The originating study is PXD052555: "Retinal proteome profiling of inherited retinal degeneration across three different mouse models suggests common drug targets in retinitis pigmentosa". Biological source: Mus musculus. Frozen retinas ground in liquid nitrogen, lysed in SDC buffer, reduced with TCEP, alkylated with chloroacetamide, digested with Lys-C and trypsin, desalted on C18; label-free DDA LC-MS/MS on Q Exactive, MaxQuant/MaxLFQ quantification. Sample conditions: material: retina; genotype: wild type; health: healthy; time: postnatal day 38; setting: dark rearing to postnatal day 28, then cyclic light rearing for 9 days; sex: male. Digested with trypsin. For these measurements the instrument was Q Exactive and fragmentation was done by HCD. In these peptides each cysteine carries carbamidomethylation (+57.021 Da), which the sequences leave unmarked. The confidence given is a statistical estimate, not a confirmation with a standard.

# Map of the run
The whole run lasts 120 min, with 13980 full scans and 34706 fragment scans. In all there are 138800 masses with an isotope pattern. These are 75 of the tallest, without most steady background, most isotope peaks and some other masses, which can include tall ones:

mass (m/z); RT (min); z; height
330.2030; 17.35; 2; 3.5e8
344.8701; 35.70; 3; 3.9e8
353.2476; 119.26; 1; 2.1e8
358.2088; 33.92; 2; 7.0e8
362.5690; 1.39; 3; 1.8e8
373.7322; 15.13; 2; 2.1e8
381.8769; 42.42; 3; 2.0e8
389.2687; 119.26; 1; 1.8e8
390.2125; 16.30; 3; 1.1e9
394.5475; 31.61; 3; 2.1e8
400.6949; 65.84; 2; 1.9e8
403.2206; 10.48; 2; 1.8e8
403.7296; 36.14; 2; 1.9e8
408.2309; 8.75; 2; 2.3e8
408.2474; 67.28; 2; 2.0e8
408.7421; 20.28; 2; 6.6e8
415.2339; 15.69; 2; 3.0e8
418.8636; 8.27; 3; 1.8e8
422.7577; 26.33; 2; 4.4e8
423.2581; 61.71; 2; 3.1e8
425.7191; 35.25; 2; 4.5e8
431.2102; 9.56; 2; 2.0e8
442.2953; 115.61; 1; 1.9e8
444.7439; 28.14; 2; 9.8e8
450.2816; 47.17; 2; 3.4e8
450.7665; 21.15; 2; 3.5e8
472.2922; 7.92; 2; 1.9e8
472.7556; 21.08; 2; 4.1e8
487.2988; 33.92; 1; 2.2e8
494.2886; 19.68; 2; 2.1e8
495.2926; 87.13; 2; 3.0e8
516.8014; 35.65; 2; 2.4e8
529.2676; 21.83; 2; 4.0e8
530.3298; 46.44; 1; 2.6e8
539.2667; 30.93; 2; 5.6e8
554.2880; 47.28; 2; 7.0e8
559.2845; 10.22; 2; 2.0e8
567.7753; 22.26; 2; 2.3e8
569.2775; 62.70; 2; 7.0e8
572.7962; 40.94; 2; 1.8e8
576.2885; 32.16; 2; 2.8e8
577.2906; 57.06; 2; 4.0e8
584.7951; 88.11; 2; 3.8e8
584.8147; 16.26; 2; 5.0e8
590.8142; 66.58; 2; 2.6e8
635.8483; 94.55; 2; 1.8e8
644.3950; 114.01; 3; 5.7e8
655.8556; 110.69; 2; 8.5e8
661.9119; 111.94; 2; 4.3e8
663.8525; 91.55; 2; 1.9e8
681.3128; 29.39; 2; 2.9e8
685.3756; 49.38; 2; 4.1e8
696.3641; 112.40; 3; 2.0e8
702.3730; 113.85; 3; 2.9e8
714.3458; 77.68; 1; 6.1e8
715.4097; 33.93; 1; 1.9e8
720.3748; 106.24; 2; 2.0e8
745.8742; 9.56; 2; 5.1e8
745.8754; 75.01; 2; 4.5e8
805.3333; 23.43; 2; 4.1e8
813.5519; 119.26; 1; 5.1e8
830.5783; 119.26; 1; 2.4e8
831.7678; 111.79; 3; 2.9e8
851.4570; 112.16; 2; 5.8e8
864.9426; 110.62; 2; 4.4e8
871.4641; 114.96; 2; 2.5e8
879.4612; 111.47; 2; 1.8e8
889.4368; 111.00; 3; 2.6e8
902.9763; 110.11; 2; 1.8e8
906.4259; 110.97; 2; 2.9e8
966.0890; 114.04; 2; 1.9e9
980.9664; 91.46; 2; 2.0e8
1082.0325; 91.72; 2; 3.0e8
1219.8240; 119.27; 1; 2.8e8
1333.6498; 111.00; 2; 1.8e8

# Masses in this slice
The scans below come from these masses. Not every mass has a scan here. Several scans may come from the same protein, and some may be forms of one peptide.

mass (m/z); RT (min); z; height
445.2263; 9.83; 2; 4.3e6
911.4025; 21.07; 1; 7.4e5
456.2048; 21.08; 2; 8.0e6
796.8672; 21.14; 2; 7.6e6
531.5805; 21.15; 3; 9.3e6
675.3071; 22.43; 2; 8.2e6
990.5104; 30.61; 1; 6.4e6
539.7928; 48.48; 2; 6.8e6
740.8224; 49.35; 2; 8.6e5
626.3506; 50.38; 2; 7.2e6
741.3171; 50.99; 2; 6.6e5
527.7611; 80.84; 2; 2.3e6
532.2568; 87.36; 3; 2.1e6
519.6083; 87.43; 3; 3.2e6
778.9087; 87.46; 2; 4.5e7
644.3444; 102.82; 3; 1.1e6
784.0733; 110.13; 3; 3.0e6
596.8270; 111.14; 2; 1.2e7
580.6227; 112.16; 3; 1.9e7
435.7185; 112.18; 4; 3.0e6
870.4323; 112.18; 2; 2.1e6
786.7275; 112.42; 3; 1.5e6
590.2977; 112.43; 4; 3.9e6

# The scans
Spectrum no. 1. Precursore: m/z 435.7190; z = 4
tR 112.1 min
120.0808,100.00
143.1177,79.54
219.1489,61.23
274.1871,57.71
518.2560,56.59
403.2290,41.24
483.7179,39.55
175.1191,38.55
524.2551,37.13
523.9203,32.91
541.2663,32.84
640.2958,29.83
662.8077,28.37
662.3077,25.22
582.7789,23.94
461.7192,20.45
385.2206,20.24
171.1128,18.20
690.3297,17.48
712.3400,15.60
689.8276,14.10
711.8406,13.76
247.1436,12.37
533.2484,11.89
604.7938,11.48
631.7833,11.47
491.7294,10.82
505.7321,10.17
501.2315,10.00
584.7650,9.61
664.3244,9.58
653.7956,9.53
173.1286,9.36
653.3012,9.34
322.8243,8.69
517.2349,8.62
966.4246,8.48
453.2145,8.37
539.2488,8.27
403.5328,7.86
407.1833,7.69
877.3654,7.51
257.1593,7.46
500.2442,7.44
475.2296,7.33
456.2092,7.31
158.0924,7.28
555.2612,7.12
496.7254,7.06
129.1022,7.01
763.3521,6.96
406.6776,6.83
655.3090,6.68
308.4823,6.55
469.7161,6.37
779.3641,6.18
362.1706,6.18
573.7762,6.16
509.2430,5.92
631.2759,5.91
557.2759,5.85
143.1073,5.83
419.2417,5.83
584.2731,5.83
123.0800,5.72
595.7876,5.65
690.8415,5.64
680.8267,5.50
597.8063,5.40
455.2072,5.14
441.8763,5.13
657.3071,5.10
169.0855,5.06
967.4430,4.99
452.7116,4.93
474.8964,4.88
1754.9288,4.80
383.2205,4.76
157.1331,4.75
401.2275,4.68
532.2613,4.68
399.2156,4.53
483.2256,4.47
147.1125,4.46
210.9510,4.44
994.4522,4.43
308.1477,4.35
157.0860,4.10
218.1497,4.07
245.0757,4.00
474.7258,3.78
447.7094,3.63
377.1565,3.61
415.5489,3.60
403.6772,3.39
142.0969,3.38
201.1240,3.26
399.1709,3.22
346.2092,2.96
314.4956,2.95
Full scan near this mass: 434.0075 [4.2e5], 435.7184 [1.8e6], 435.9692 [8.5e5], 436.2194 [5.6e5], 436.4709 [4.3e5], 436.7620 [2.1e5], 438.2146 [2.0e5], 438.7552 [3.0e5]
Fragment assignments: imm. F 120.0808, a2 143.1177, y1-NH3 158.0924, b2 171.1128, internal TV-CO 173.1286, y1 175.1191, internal TV 201.1240, internal VF-CO 219.1489, internal DE 245.0757, internal VF 247.1436, y2-NH3 257.1593, y2 274.1871, internal VFV 346.2092, internal FVD 362.1706, y3-H2O 385.2206, y3 403.2290, y4-H2O 500.2442, y4-NH3 501.2315, y4 518.2560, y9-H2O(2+) 539.2488, y10-H2O(2+) 595.7876, y10(2+) 604.7938, y11-H2O(2+) 653.3012, y11-NH3(2+) 653.7956, y11(2+) 662.3077, y11(2+) M+1 662.8077, y12(2+) 711.8406, y12(2+) M+1 712.3400
Leading candidate: AVFVDLEPTVIDEVR with a calcium ion in place of two protons (+37.947 Da) (unlocalised), probable, 90%
Source protein: Tubulin alpha-1A chain (Tuba1a, P68369) (or a close relative)

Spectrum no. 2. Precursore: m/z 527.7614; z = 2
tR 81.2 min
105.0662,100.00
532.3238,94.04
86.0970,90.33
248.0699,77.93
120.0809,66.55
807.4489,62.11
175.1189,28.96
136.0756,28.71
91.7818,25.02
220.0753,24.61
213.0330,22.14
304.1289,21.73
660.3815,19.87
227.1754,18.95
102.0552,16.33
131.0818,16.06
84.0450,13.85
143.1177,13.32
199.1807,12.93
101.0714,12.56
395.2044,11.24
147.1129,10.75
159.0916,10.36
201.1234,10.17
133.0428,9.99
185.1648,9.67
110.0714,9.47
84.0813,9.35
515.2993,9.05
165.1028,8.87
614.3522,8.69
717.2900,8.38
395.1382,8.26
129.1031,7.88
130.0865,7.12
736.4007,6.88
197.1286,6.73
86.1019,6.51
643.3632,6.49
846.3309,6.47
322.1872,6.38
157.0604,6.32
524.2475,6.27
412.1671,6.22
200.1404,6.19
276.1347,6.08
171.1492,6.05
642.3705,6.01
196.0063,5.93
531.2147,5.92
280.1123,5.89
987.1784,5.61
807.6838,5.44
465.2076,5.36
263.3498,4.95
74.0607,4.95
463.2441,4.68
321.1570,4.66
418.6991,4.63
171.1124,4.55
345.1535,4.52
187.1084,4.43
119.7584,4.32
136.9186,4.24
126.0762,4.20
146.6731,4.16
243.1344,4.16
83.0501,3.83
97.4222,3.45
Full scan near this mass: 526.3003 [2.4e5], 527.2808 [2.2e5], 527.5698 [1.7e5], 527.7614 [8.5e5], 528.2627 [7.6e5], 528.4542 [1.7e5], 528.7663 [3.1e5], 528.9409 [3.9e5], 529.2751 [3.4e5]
Fragment assignments: imm. Q-NH3 84.0450, imm. L/I 86.0970, imm. Q 101.0714, imm. F 120.0809, imm. C(cam) 133.0428, y1 175.1189, a2 220.0753, b2 248.0699, internal FQ 276.1347, y2 322.1872, b3 395.1382, y4-NH3 515.2993, y4 532.3238, y5 660.3815, y6 807.4489
Leading candidate: SCFQPLFR, confident, 99%
Source protein: Protein NDRG2 (Ndrg2, Q9QYG0)

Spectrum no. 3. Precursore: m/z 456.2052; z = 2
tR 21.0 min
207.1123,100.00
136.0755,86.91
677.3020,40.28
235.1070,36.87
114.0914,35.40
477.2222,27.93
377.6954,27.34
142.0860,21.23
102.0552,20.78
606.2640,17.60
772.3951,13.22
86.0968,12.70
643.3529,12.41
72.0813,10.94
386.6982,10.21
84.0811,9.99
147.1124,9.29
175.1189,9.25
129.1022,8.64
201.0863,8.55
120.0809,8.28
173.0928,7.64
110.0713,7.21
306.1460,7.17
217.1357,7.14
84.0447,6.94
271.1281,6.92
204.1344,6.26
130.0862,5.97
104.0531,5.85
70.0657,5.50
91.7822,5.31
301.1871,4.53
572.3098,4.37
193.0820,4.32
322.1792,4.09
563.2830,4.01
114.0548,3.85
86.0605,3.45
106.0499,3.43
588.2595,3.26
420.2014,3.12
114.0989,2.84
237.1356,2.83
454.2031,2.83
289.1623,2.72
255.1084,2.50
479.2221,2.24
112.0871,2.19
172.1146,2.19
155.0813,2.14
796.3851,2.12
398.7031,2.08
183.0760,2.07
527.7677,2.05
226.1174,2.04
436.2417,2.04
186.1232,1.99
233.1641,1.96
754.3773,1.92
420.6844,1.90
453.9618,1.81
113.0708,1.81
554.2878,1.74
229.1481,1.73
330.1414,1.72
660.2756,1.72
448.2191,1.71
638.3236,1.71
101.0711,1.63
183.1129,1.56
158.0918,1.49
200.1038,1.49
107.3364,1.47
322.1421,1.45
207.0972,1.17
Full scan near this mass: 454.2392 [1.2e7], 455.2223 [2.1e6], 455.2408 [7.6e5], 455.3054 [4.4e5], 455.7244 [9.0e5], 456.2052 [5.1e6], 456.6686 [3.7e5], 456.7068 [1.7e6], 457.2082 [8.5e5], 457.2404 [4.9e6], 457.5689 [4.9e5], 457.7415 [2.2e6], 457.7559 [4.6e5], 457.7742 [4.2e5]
Fragment assignments: imm. E-H2O 84.0447, imm. E 102.0552, imm. M 104.0531, imm. R-NH3 112.0871, imm. Y 136.0755, y1-NH3 158.0918, internal AE-CO 173.0928, y1 175.1189, internal AE-H2O 183.0760, internal AE 201.0863, a2 207.1123, b2 235.1070, y2 289.1623, b3 306.1460, y3 420.2014, y7(2+) 420.6844, y4 477.2222, y5-H2O 588.2595, y5 606.2640, y6-NH3 660.2756, y6 677.3020
Leading candidate: AYAEGMNR, confident, 99%
Source protein: Citrate synthase, mitochondrial (Cs, Q9CZU6)

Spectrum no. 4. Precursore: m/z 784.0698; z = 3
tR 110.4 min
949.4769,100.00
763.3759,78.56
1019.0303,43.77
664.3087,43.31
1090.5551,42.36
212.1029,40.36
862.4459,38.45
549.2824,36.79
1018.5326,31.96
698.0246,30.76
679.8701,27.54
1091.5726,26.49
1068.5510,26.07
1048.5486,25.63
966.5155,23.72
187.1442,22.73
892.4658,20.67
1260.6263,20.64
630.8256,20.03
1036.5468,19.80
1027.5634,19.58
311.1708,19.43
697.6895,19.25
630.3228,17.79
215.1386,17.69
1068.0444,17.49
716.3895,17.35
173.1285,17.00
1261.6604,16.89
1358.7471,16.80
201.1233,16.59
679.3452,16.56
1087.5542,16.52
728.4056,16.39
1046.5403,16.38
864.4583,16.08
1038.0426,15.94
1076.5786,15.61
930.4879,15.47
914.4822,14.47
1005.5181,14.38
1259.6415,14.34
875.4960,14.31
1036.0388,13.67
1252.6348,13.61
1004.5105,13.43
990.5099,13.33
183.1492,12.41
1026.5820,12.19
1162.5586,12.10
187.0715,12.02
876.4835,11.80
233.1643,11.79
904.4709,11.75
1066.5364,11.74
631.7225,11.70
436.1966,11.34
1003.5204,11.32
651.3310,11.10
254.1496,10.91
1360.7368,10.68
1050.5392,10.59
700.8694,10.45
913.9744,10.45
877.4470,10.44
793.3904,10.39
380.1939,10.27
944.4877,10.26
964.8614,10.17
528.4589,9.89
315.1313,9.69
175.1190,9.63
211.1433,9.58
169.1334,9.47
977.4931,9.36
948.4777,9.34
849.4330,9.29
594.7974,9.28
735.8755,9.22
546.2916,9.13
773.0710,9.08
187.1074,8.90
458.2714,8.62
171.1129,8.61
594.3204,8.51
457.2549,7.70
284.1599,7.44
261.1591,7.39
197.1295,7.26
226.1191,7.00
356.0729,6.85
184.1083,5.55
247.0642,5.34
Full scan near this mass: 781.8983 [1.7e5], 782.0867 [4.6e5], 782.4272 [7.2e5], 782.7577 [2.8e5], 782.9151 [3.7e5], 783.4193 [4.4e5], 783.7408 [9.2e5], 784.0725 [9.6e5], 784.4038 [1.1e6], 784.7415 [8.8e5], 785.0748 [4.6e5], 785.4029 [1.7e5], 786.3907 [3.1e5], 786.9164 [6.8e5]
Fragment assignments: y1 175.1190, a2 187.1442, b2-H2O 197.1295, b2 215.1386, b3-H2O 254.1496, internal PNV 311.1708, y3 436.1966, y4 549.2824, b11(2+) 594.3204, y11(2+) 630.3228, y11(2+) M+1 630.8256, b12(2+) 651.3310, y5 664.3087, b13(2+) 700.8694, b14-NH3(2+) 735.8755, y6 763.3759, y7 862.4459, b8 892.4658, y16(2+) 930.4879, y8 949.4769, y19-CH4SO(2+) 1036.0388, y19-CH4SO(2+) M+1 1036.5468, y9 1048.5486, y19(2+) 1068.0444, y19(2+) M+1 1068.5510, y11 1259.6415
Leading candidate: LTGM[Oxidation]AFRVPTPNVSVVDLTCR with an M+1 precursor, probable, 85%; another sequence or form, unlikely, 15%
Source protein: Glyceraldehyde-3-phosphate dehydrogenase (Gapdh, P16858) (or a close relative)

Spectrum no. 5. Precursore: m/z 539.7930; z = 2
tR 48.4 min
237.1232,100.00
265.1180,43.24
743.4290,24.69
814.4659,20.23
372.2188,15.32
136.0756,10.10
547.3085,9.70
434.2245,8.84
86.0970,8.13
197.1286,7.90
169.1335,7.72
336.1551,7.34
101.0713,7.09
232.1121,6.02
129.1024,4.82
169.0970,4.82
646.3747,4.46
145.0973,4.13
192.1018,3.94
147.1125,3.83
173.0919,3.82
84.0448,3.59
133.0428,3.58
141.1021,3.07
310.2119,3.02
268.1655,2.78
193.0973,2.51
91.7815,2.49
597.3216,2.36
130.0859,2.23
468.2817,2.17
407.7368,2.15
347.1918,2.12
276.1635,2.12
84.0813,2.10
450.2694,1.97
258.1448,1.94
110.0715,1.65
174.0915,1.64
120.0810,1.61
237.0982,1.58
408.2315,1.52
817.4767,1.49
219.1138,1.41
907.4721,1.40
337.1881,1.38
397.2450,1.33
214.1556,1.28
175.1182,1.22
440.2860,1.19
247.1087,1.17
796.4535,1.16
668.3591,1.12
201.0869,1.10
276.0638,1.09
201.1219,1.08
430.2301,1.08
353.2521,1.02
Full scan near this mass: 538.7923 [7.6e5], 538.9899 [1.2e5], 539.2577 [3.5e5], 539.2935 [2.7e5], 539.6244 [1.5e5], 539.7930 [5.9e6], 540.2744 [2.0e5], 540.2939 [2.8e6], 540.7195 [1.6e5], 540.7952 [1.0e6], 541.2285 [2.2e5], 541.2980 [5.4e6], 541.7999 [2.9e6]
Fragment assignments: imm. K-NH3 84.0813, imm. L/I 86.0970, y1-H2O 129.1024, y1-NH3 130.0859, imm. Y 136.0756, y1 147.1125, a2 237.1232, b2-H2O 247.1087, b2 265.1180, y7(2+) 407.7368, y7-H2O 796.4535, y7 814.4659
Leading candidate: TYLKPDVDK, likely, 75%; another sequence or form, unlikely, 25%
Source protein: Double C2-like domain-containing protein beta (Doc2b, P70169), if the peptide is right

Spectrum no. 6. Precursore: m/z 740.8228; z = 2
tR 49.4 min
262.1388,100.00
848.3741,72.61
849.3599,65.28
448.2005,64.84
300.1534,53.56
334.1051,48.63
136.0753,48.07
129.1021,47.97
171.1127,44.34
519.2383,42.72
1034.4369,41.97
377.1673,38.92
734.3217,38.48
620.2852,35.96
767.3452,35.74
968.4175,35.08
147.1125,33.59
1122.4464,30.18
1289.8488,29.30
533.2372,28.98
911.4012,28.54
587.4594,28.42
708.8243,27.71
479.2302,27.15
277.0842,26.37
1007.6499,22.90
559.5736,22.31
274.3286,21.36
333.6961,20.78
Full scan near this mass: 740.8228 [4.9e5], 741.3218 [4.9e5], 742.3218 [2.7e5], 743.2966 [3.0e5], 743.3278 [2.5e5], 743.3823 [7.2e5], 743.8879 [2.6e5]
Fragment assignments: y1-H2O 129.1021, y1 147.1125, b2 171.1127, y2 262.1388, internal EM[Oxidation] 277.0842, b3 300.1534, internal GEM[Oxidation] 334.1051, y3 377.1673, y4 448.2005, y5 519.2383, y6 620.2852, precursor-CH4SO(2+) 708.8243, y7 734.3217, y8 848.3741, y9 1034.4369
Leading candidate: LGEM[Oxidation]WNNTAADDK, confident, 99%
Source protein: High mobility group protein B1 (Hmgb1, P63158)

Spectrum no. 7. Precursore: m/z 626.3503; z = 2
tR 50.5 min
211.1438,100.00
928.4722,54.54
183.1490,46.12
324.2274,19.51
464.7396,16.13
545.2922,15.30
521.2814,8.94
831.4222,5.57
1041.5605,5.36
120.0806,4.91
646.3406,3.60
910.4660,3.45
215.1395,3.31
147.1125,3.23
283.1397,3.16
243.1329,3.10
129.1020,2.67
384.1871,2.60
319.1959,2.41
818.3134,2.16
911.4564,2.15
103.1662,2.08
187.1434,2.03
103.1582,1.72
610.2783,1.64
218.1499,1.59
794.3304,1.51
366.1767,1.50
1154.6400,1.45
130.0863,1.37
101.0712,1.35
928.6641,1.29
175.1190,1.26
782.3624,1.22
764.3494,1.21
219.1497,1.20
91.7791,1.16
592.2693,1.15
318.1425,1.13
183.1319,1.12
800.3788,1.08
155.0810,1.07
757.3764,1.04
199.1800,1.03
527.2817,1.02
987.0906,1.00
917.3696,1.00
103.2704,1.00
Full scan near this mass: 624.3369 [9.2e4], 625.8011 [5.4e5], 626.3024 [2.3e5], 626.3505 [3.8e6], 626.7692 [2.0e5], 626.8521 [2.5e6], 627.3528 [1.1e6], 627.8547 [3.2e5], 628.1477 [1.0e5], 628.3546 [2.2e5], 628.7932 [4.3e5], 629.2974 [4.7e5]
Fragment assignments: imm. Q 101.0712, y1-H2O 129.1020, y1-NH3 130.0863, y1 147.1125, internal PG 155.0810, a2 183.1490, b2 211.1438, y2 218.1499, internal PGQ 283.1397, y3 319.1959, b3 324.2274, internal PGQT 384.1871, y9(2+) 464.7396, y10(2+) 521.2814, y5-H2O 527.2817, y5 545.2922, internal PGQTPE 610.2783, y6 646.3406, y7-NH3 757.3764, y8 831.4222, y9-H2O 910.4660, y9 928.4722, y10 1041.5605, y11 1154.6400
Leading candidate: PLLPGQTPETAK, confident, 99%
Source protein: Protein NDRG2 (Ndrg2, Q9QYG0)

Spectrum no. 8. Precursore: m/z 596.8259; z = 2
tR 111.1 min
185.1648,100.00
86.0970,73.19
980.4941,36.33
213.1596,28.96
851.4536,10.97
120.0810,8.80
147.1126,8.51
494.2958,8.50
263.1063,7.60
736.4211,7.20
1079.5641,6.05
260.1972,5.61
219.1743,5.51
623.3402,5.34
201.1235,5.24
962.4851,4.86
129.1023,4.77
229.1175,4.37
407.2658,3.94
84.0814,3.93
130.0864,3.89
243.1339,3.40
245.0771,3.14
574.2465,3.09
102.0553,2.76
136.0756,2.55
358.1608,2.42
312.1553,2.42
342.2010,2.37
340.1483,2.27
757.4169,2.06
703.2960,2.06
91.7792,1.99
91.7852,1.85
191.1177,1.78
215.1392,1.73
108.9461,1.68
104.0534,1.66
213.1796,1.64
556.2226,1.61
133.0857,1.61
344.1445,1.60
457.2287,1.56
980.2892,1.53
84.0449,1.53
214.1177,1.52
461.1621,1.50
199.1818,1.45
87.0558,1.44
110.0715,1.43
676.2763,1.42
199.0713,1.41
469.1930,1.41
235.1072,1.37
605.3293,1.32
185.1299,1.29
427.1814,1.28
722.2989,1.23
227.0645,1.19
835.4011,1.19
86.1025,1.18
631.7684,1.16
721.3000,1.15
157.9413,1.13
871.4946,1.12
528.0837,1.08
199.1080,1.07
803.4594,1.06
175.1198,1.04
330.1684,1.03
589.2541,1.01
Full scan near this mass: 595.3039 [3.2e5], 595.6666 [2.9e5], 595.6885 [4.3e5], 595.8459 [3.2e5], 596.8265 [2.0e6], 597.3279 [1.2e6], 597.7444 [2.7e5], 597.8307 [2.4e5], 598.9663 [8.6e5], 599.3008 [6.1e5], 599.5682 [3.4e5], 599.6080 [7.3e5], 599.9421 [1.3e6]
Fragment assignments: imm. E-H2O 84.0449, imm. K-NH3 84.0814, imm. L/I 86.0970, imm. E 102.0553, imm. F 120.0810, y1-H2O 129.1023, y1-NH3 130.0864, y1 147.1126, a2 185.1648, internal VE-CO 201.1235, b2 213.1596, internal LE-CO 215.1392, internal ED-H2O 227.0645, internal VE 229.1175, internal SF 235.1072, internal LE 243.1339, internal ED 245.0771, y2 260.1972, internal LES-H2O 312.1553, internal LES 330.1684, internal EDL-H2O 340.1483, b3 342.2010, internal VED 344.1445, internal EDL 358.1608, y3 407.2658, b4 457.2287, y4 494.2958, y5-H2O 605.3293, y5 623.3402, y6 736.4211, y7 851.4536, y8-H2O 962.4851, y8 980.4941, y9 1079.5641
Leading candidate: LVEDLESFLK, confident, 99%
Source protein: Sodium/potassium-transporting ATPase subunit beta-3 (Atp1b3, P97370)

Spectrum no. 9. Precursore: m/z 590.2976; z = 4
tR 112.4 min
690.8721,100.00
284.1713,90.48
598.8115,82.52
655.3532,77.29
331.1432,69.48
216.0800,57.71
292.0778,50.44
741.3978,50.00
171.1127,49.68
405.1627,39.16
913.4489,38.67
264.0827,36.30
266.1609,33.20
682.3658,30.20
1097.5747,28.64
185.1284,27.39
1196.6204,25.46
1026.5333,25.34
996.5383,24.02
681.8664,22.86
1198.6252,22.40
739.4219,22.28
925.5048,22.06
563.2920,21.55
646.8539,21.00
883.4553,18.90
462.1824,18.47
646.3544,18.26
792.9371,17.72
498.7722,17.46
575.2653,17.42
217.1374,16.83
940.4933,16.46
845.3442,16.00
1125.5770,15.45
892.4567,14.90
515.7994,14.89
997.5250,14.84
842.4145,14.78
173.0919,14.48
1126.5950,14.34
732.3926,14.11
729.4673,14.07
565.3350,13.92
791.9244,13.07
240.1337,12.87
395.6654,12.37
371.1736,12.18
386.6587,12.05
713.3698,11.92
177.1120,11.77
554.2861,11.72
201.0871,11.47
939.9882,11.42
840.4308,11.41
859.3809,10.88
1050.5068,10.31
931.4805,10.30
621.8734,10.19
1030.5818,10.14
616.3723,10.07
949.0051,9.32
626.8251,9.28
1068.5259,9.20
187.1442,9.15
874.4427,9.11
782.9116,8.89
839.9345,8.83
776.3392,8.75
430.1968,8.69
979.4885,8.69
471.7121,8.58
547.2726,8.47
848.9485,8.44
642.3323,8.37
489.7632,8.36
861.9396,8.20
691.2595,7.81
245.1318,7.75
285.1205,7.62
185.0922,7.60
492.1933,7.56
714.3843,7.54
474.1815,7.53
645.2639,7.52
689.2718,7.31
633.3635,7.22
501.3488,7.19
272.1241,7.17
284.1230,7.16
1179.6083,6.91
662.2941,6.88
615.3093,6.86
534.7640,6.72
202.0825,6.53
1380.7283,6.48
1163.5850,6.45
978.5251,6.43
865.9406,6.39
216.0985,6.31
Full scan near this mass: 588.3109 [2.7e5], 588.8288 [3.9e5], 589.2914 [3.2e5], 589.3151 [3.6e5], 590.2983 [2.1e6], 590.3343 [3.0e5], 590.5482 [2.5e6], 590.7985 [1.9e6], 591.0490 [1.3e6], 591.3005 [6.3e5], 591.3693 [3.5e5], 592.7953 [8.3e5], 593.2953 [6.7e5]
Fragment assignments: b2 171.1127, internal TA 173.0919, internal AI 185.1284, internal AE 201.0871, internal SN 202.0825, internal NT 216.0985, internal ML-CO 217.1374, internal ML 245.1318, internal CM-CO 264.0827, y2-H2O 266.1609, internal AEA 272.1241, y2 284.1713, internal CM 292.0778, b3 331.1432, internal CML 405.1627, b4 462.1824, y8-H2O(2+) 489.7632, internal CMLS 492.1933, y8(2+) 498.7722, a5 547.2726, y9-H2O(2+) 554.2861, y9(2+) 563.2920, b5 575.2653, y10(2+) 598.8115, y11-H2O(2+) 646.3544, y11-H2O(2+) M+1 646.8539, y11(2+) 655.3532, b6 662.2941, y12-H2O(2+) 681.8664, y12-NH3(2+) 682.3658, y12(2+) 690.8721, y13-H2O(2+) 732.3926, y6 739.4219, y13(2+) 741.3978, b7 776.3392, y14-H2O(2+) 782.9116, y14(2+) 791.9244, y15-H2O(2+) 839.9345, y15-NH3(2+) 840.4308, y15(2+) 848.9485, b8-H2O 859.3809, y16-H2O(2+) 883.4553, y16(2+) 892.4567, y7 925.5048, y17-H2O(2+) 939.9882, y17-NH3(2+) 940.4933, y17(2+) 949.0051, y8-H2O 978.5251, y8 996.5383, y9 1125.5770, y10 1196.6204, y12 1380.7283
Leading candidate: AVCMLSNTTAIAEAWARLDHK, confident, 99%
Source protein: Tubulin alpha-1A chain (Tuba1a, P68369) (or a close relative)

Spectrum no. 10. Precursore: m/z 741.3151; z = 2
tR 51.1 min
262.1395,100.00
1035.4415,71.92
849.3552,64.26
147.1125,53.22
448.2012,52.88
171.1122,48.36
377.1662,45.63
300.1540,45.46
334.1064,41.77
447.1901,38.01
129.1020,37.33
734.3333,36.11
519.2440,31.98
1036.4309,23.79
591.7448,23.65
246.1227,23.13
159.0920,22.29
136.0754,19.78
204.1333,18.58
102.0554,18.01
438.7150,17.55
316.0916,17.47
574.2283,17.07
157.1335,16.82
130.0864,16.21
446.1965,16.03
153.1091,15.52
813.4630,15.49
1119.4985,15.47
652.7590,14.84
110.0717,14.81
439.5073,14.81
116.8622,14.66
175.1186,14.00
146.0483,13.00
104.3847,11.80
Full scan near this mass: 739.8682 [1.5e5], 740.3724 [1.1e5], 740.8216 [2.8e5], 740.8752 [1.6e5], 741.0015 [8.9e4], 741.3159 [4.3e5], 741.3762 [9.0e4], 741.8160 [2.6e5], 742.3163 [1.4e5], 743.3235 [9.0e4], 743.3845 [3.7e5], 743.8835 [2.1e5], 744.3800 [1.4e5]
Compared with scan 6, this peptide measures about 0.98 Da heavier. The peaks in common include that scan's b2, b3, y1, y2, y3, y4, y5 and y7. Shifted by that mass: that scan's y8 to 849.3552, y9 to 1035.4415.
Fragment assignments: imm. E 102.0554, y1-H2O 129.1020, y1-NH3 130.0864, y1 147.1125, imm. W 159.0920, b2 171.1122, y2 262.1395, b3 300.1540, internal GEM[Oxidation] 334.1064, y3 377.1662, b4 447.1901, y4 448.2012, y5 519.2440, y10(2+) 591.7448, y7 734.3333, y8 849.3552, y9 1035.4415
Leading candidate: LGEM[Oxidation]WN[Deamidated]NTAADDK, probable, 95%
Source protein: High mobility group protein B1 (Hmgb1, P63158)

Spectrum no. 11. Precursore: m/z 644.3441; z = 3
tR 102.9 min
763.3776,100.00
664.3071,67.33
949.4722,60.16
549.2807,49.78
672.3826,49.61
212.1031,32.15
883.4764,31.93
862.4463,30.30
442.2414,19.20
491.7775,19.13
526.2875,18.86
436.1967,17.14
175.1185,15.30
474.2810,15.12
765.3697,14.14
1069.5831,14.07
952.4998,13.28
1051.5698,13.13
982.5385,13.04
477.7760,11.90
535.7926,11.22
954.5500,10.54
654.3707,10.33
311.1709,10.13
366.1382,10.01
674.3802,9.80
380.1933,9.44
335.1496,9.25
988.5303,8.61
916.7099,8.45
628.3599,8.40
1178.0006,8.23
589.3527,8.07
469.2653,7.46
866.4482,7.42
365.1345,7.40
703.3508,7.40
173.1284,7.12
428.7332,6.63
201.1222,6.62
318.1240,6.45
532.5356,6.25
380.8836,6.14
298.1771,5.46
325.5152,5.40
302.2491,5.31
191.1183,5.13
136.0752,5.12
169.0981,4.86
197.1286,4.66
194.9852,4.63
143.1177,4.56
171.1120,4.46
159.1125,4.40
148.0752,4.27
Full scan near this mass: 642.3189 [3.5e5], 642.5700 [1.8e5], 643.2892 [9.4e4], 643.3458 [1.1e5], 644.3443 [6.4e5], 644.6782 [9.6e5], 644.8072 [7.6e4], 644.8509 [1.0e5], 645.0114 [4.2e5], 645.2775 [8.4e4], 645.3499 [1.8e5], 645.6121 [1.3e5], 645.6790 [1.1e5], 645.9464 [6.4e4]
Fragment assignments: y1 175.1185, a2 191.1183, internal VP 197.1286, internal PN 212.1031, internal VPT 298.1771, internal PNV 311.1709, y2-NH3 318.1240, y2 335.1496, y3 436.1967, b8(2+) 442.2414, b4 474.2810, b9(2+) 491.7775, b10-H2O(2+) 526.2875, y4 549.2807, b6-H2O 654.3707, y5 664.3071, b6 672.3826, y6 763.3776, y7 862.4463, b8-NH3 866.4482, b8 883.4764, y8 949.4722, a9 954.5500, b9 982.5385, b10-H2O 1051.5698, b10 1069.5831
Leading candidate: AFRVPTPNVSVVDLTCR, confident, 99%
Source protein: Glyceraldehyde-3-phosphate dehydrogenase (Gapdh, P16858) (or a close relative)

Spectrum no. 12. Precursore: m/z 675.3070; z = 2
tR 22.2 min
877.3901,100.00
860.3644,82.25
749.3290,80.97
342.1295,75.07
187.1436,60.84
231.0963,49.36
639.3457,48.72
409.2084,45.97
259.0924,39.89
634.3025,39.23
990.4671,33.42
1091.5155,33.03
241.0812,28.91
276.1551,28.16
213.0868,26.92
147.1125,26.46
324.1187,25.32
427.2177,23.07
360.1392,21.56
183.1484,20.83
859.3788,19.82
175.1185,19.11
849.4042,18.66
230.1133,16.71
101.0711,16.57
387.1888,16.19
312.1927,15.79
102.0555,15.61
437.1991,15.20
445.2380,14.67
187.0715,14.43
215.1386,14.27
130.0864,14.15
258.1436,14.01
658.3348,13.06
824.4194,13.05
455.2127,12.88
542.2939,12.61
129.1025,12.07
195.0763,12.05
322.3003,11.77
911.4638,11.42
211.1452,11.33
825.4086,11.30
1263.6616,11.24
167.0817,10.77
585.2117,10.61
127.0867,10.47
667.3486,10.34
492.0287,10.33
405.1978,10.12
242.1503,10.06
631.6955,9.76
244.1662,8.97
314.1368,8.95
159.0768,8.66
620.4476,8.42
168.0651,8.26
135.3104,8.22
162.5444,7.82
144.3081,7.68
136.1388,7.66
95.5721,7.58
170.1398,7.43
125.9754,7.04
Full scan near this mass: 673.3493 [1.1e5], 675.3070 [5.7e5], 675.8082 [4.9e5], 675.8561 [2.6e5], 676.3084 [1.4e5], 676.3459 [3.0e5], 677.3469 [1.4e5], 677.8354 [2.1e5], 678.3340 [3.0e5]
Fragment assignments: imm. Q 101.0711, a1 102.0555, y1-H2O 129.1025, y1-NH3 130.0864, y1 147.1125, internal TI-CO 187.1436, internal TI 215.1386, internal TQ 230.1133, a2 231.0963, b2-H2O 241.0812, internal IQ 242.1503, y2-H2O 258.1436, b2 259.0924, y2 276.1551, b3-H2O 342.1295, b3 360.1392, y3-H2O 387.1888, y3 405.1978, b4-H2O 455.2127, y5 634.3025, y6 749.3290, y7-H2O 859.3788, y7-NH3 860.3644, y7 877.3901, y8 990.4671, y9 1091.5155
Leading candidate: EETIQDTQEEK, confident, 99%
Source protein: Band 4.1-like protein 2 (Epb41l2, O70318)

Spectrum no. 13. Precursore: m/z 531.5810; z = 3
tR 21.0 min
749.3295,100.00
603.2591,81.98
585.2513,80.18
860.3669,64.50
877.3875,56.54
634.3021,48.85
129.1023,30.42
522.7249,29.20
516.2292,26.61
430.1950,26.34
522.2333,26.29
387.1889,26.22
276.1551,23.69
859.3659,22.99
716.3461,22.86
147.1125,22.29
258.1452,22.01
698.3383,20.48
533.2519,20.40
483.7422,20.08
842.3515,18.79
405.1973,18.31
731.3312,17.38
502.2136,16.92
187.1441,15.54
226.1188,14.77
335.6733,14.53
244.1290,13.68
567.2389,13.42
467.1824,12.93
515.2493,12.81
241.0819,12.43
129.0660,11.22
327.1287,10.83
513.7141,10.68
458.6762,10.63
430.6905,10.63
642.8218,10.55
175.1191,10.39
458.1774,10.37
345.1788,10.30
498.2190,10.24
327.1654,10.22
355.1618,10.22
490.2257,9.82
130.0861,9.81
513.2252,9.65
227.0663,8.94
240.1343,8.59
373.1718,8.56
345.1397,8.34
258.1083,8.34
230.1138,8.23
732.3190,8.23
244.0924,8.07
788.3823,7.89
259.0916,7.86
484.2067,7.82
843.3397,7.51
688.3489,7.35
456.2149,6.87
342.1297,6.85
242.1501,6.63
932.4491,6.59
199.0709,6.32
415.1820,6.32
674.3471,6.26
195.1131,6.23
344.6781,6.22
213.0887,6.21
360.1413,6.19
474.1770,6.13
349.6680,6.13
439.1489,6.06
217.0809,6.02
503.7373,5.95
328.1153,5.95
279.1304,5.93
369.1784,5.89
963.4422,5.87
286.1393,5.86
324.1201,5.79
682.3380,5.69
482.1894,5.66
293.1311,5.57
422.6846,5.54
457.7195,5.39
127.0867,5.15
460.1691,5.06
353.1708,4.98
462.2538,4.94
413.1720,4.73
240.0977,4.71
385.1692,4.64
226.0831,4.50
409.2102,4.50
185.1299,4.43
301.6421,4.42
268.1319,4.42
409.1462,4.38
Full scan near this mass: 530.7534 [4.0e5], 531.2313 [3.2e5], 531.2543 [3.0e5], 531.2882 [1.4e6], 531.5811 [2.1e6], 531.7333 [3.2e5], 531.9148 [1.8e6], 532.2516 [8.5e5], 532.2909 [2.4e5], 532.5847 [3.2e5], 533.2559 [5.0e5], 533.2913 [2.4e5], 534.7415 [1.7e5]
Compared with scan 12, the neutral mass is about 243.12 Da heavier. Recurring here: that scan's y1, y2, y3, y5, y6 and y7. Shifted by that mass: scan 12's b2 to 502.2136 (b4 here), b3 to 603.2591 (b5 here).
Fragment assignments: y1-H2O 129.1023, y1-NH3 130.0861, y1 147.1125, internal DT-H2O 199.0709, internal DT 217.0809, b2-H2O 226.1188, internal TQ 230.1138, internal QE-H2O 240.0977, internal EE-H2O 241.0819, internal IQ 242.1501, internal QD 244.0924, b2 244.1290, internal QE 258.1083, y2-H2O 258.1452, internal EE 259.0916, y2 276.1551, b5-H2O(2+) 293.1311, internal QDT-H2O 327.1287, internal EET-H2O 342.1297, internal QDT 345.1397, a3 345.1788, b6-H2O(2+) 349.6680, b3-H2O 355.1618, internal EET 360.1413, b3 373.1718, y3-H2O 387.1889, y3 405.1973, y7-H2O(2+) 430.1950, b4-H2O 484.2067, b4 502.2136, y4-H2O 515.2493, y4-NH3 516.2292, b9-NH3(2+) 522.2333, y4 533.2519, b5-H2O 585.2513, b5 603.2591, y5 634.3021, a6 688.3489, b6-H2O 698.3383, b6 716.3461, y6 749.3295, y7-NH3 860.3669, y7 877.3875
Leading candidate: DKEETIQDTQEEK, confident, 99%
Source protein: Band 4.1-like protein 2 (Epb41l2, O70318)

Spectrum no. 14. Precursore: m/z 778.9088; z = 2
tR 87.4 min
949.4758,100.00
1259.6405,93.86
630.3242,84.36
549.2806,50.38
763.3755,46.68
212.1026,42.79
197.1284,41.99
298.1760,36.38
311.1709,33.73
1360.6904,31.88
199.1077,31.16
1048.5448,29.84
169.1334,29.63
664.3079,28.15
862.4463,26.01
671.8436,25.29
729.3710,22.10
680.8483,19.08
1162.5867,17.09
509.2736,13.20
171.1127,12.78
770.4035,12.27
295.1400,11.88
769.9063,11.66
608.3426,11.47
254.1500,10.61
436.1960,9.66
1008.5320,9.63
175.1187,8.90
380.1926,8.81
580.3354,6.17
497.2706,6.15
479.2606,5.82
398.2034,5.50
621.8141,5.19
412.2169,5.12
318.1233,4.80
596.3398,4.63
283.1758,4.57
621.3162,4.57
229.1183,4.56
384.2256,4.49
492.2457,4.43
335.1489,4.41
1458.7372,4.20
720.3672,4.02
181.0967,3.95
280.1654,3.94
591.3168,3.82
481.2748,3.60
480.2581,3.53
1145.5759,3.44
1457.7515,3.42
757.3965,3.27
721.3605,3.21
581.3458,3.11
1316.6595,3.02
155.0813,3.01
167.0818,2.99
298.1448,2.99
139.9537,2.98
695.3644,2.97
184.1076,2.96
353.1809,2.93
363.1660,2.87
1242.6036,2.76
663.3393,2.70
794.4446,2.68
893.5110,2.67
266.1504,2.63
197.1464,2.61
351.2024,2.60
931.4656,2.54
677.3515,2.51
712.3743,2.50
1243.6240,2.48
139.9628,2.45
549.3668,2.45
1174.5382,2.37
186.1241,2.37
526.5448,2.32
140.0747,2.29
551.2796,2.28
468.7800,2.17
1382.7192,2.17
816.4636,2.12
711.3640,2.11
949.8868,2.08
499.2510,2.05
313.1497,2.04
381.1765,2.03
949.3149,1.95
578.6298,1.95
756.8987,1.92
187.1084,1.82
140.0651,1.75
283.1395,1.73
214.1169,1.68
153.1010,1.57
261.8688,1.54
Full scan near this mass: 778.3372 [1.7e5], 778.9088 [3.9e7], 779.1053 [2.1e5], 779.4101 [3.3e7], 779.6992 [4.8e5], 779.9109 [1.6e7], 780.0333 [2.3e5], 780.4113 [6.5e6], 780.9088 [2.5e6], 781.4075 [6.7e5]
Relative to scan 11, this peptide measures about 374.21 Da lighter. The peaks in common include scan 11's y1, y2, y3, y4, y5, y6, y7 and y8. Shifted by that mass: that scan's b6 to 298.1760 (b3 here), b8 to 509.2736 (b5 here), b9 to 608.3426 (b6 here), b10 to 695.3644 (b7 here).
Fragment assignments: a2 169.1334, internal PT-CO 171.1127, y1 175.1187, internal PT-H2O 181.0967, internal PN-CO 184.1076, internal NV-CO 186.1241, internal VS 187.1084, b2 197.1284, internal PT 199.1077, internal PN 212.1026, internal NV 214.1169, internal DL 229.1183, b3-H2O 280.1654, internal TPN-H2O 295.1400, b3 298.1760, internal PNV 311.1709, internal TPN 313.1497, y2-NH3 318.1233, y2 335.1489, internal PNVS 398.2034, internal TPNV 412.2169, y3 436.1960, a5 481.2748, b5-NH3 492.2457, internal PNVSV 497.2706, b5 509.2736, y4 549.2806, b6-NH3 591.3168, internal PNVSVV 596.3398, b6 608.3426, y11-H2O(2+) 621.3162, y11-NH3(2+) 621.8141, y11(2+) 630.3242, y5 664.3079, y12-H2O(2+) 671.8436, y12(2+) 680.8483, b7 695.3644, y13-H2O(2+) 720.3672, y13(2+) 729.3710, y6 763.3755, precursor-H2O(2+) 769.9063, precursor-NH3(2+) 770.4035, b8 794.4446, y7 862.4463, b9 893.5110, y8-H2O 931.4656, y8 949.4758, b10 1008.5320, y9 1048.5448, y10 1162.5867, y11-NH3 1242.6036, y11 1259.6405, y12 1360.6904, y13 1457.7515
Leading candidate: VPTPNVSVVDLTCR, confident, 99%
Source protein: Glyceraldehyde-3-phosphate dehydrogenase (Gapdh, P16858) (or a close relative)

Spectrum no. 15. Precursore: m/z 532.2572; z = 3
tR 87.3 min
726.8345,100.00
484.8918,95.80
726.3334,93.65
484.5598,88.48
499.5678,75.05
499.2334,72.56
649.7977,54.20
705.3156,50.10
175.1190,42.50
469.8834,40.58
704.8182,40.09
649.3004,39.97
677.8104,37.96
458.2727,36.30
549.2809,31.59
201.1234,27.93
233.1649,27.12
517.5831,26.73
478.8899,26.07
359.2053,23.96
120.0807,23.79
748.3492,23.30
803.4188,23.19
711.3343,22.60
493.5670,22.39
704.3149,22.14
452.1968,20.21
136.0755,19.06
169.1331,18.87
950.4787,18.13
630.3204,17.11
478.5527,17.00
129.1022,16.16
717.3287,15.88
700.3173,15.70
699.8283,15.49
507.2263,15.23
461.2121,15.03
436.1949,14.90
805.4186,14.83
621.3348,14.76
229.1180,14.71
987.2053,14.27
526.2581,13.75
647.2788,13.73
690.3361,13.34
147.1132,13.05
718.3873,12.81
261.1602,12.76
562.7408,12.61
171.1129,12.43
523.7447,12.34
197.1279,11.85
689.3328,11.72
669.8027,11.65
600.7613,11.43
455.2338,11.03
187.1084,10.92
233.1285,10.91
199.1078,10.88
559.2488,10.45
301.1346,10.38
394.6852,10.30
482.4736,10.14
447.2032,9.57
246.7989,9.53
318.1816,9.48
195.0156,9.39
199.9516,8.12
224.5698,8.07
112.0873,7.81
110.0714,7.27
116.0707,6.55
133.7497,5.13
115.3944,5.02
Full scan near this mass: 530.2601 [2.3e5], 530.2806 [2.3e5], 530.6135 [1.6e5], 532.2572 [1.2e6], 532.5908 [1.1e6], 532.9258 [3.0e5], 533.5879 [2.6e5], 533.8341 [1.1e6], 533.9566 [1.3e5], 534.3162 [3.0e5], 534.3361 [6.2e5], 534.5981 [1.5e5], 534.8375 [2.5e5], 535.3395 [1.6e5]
Fragment assignments: imm. R-NH3 112.0873, a2 169.1331, y1 175.1190, b2 197.1279, y3 436.1949, y13(3+) 499.2334, y13(3+) M+1 499.5678, precursor-H2O(3+) 526.2581, y4 549.2809, y10(2+) 600.7613, y11(2+) 649.3004, y11(2+) M+1 649.7977, y12(2+) 699.8283, y13(2+) 748.3492
Leading candidate: VPTPNVSVVDLTCR with a calcium ion in place of two protons (+37.947 Da); the site is not settled, possible, 40%; another sequence or form, possible, 60%
Source protein: Glyceraldehyde-3-phosphate dehydrogenase (Gapdh, P16858) (or a close relative), if the peptide is right

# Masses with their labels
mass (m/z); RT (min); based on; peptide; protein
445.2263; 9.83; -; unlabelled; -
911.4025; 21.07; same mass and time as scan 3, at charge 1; AYAEGMNR; Cs
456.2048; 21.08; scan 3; AYAEGMNR; Cs
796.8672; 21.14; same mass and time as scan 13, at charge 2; DKEETIQDTQEEK; Epb41l2
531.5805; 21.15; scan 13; DKEETIQDTQEEK; Epb41l2
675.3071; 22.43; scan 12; EETIQDTQEEK; Epb41l2
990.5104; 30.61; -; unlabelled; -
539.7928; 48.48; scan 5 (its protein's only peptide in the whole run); TYLKPDVDK (uncertain); Doc2b, if the peptide is right (rests on one peptide)
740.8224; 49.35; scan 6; LGEM[Oxidation]WNNTAADDK; Hmgb1
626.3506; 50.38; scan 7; PLLPGQTPETAK; Ndrg2
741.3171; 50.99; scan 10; LGEM[Oxidation]WN[Deamidated]NTAADDK; Hmgb1
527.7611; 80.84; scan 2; SCFQPLFR; Ndrg2
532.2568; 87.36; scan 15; VPTPNVSVVDLTCR with a calcium ion in place of two protons (+37.947 Da) (unlocalised) (only a guess); Gapdh (or a close relative), if the peptide is right
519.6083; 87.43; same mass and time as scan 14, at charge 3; VPTPNVSVVDLTCR; Gapdh (or a close relative)
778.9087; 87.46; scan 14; VPTPNVSVVDLTCR; Gapdh (or a close relative)
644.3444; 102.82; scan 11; AFRVPTPNVSVVDLTCR; Gapdh (or a close relative)
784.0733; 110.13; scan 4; LTGM[Oxidation]AFRVPTPNVSVVDLTCR with an M+1 precursor; Gapdh (or a close relative)
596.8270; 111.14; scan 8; LVEDLESFLK; Atp1b3
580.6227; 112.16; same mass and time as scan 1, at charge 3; AVFVDLEPTVIDEVR, carrying a calcium ion in place of two protons (+37.947 Da) at an undetermined site; Tuba1a (or a close relative)
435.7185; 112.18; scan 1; AVFVDLEPTVIDEVR with a calcium ion in place of two protons (+37.947 Da); the site is not settled; Tuba1a (or a close relative)
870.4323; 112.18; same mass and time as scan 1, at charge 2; AVFVDLEPTVIDEVR with a calcium ion in place of two protons (+37.947 Da); the site is not settled; Tuba1a (or a close relative)
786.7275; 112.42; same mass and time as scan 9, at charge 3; AVCMLSNTTAIAEAWARLDHK; Tuba1a (or a close relative)
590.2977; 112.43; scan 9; AVCMLSNTTAIAEAWARLDHK; Tuba1a (or a close relative)

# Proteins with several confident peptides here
- Scans 1 and 9: 2 peptides of Tubulin alpha-1A chain (Tuba1a, P68369). These scans cover residues 65-79 and 374-394 of its 451 residues. Each could also come from a close relative.
- Scans 2 and 7: 2 peptides of Protein NDRG2 (Ndrg2, Q9QYG0). These scans cover residues 14-25 and 77-84 of its 371 residues.
- Scans 4, 11 and 14: 3 peptides of Glyceraldehyde-3-phosphate dehydrogenase (Gapdh, P16858). These scans cover residues 226-246 of its 333 residues. Each could also come from a close relative. Scan 15 may belong here too.
- Scans 12 and 13: 2 peptides of Band 4.1-like protein 2 (Epb41l2, O70318). These scans cover residues 165-177 of its 988 residues.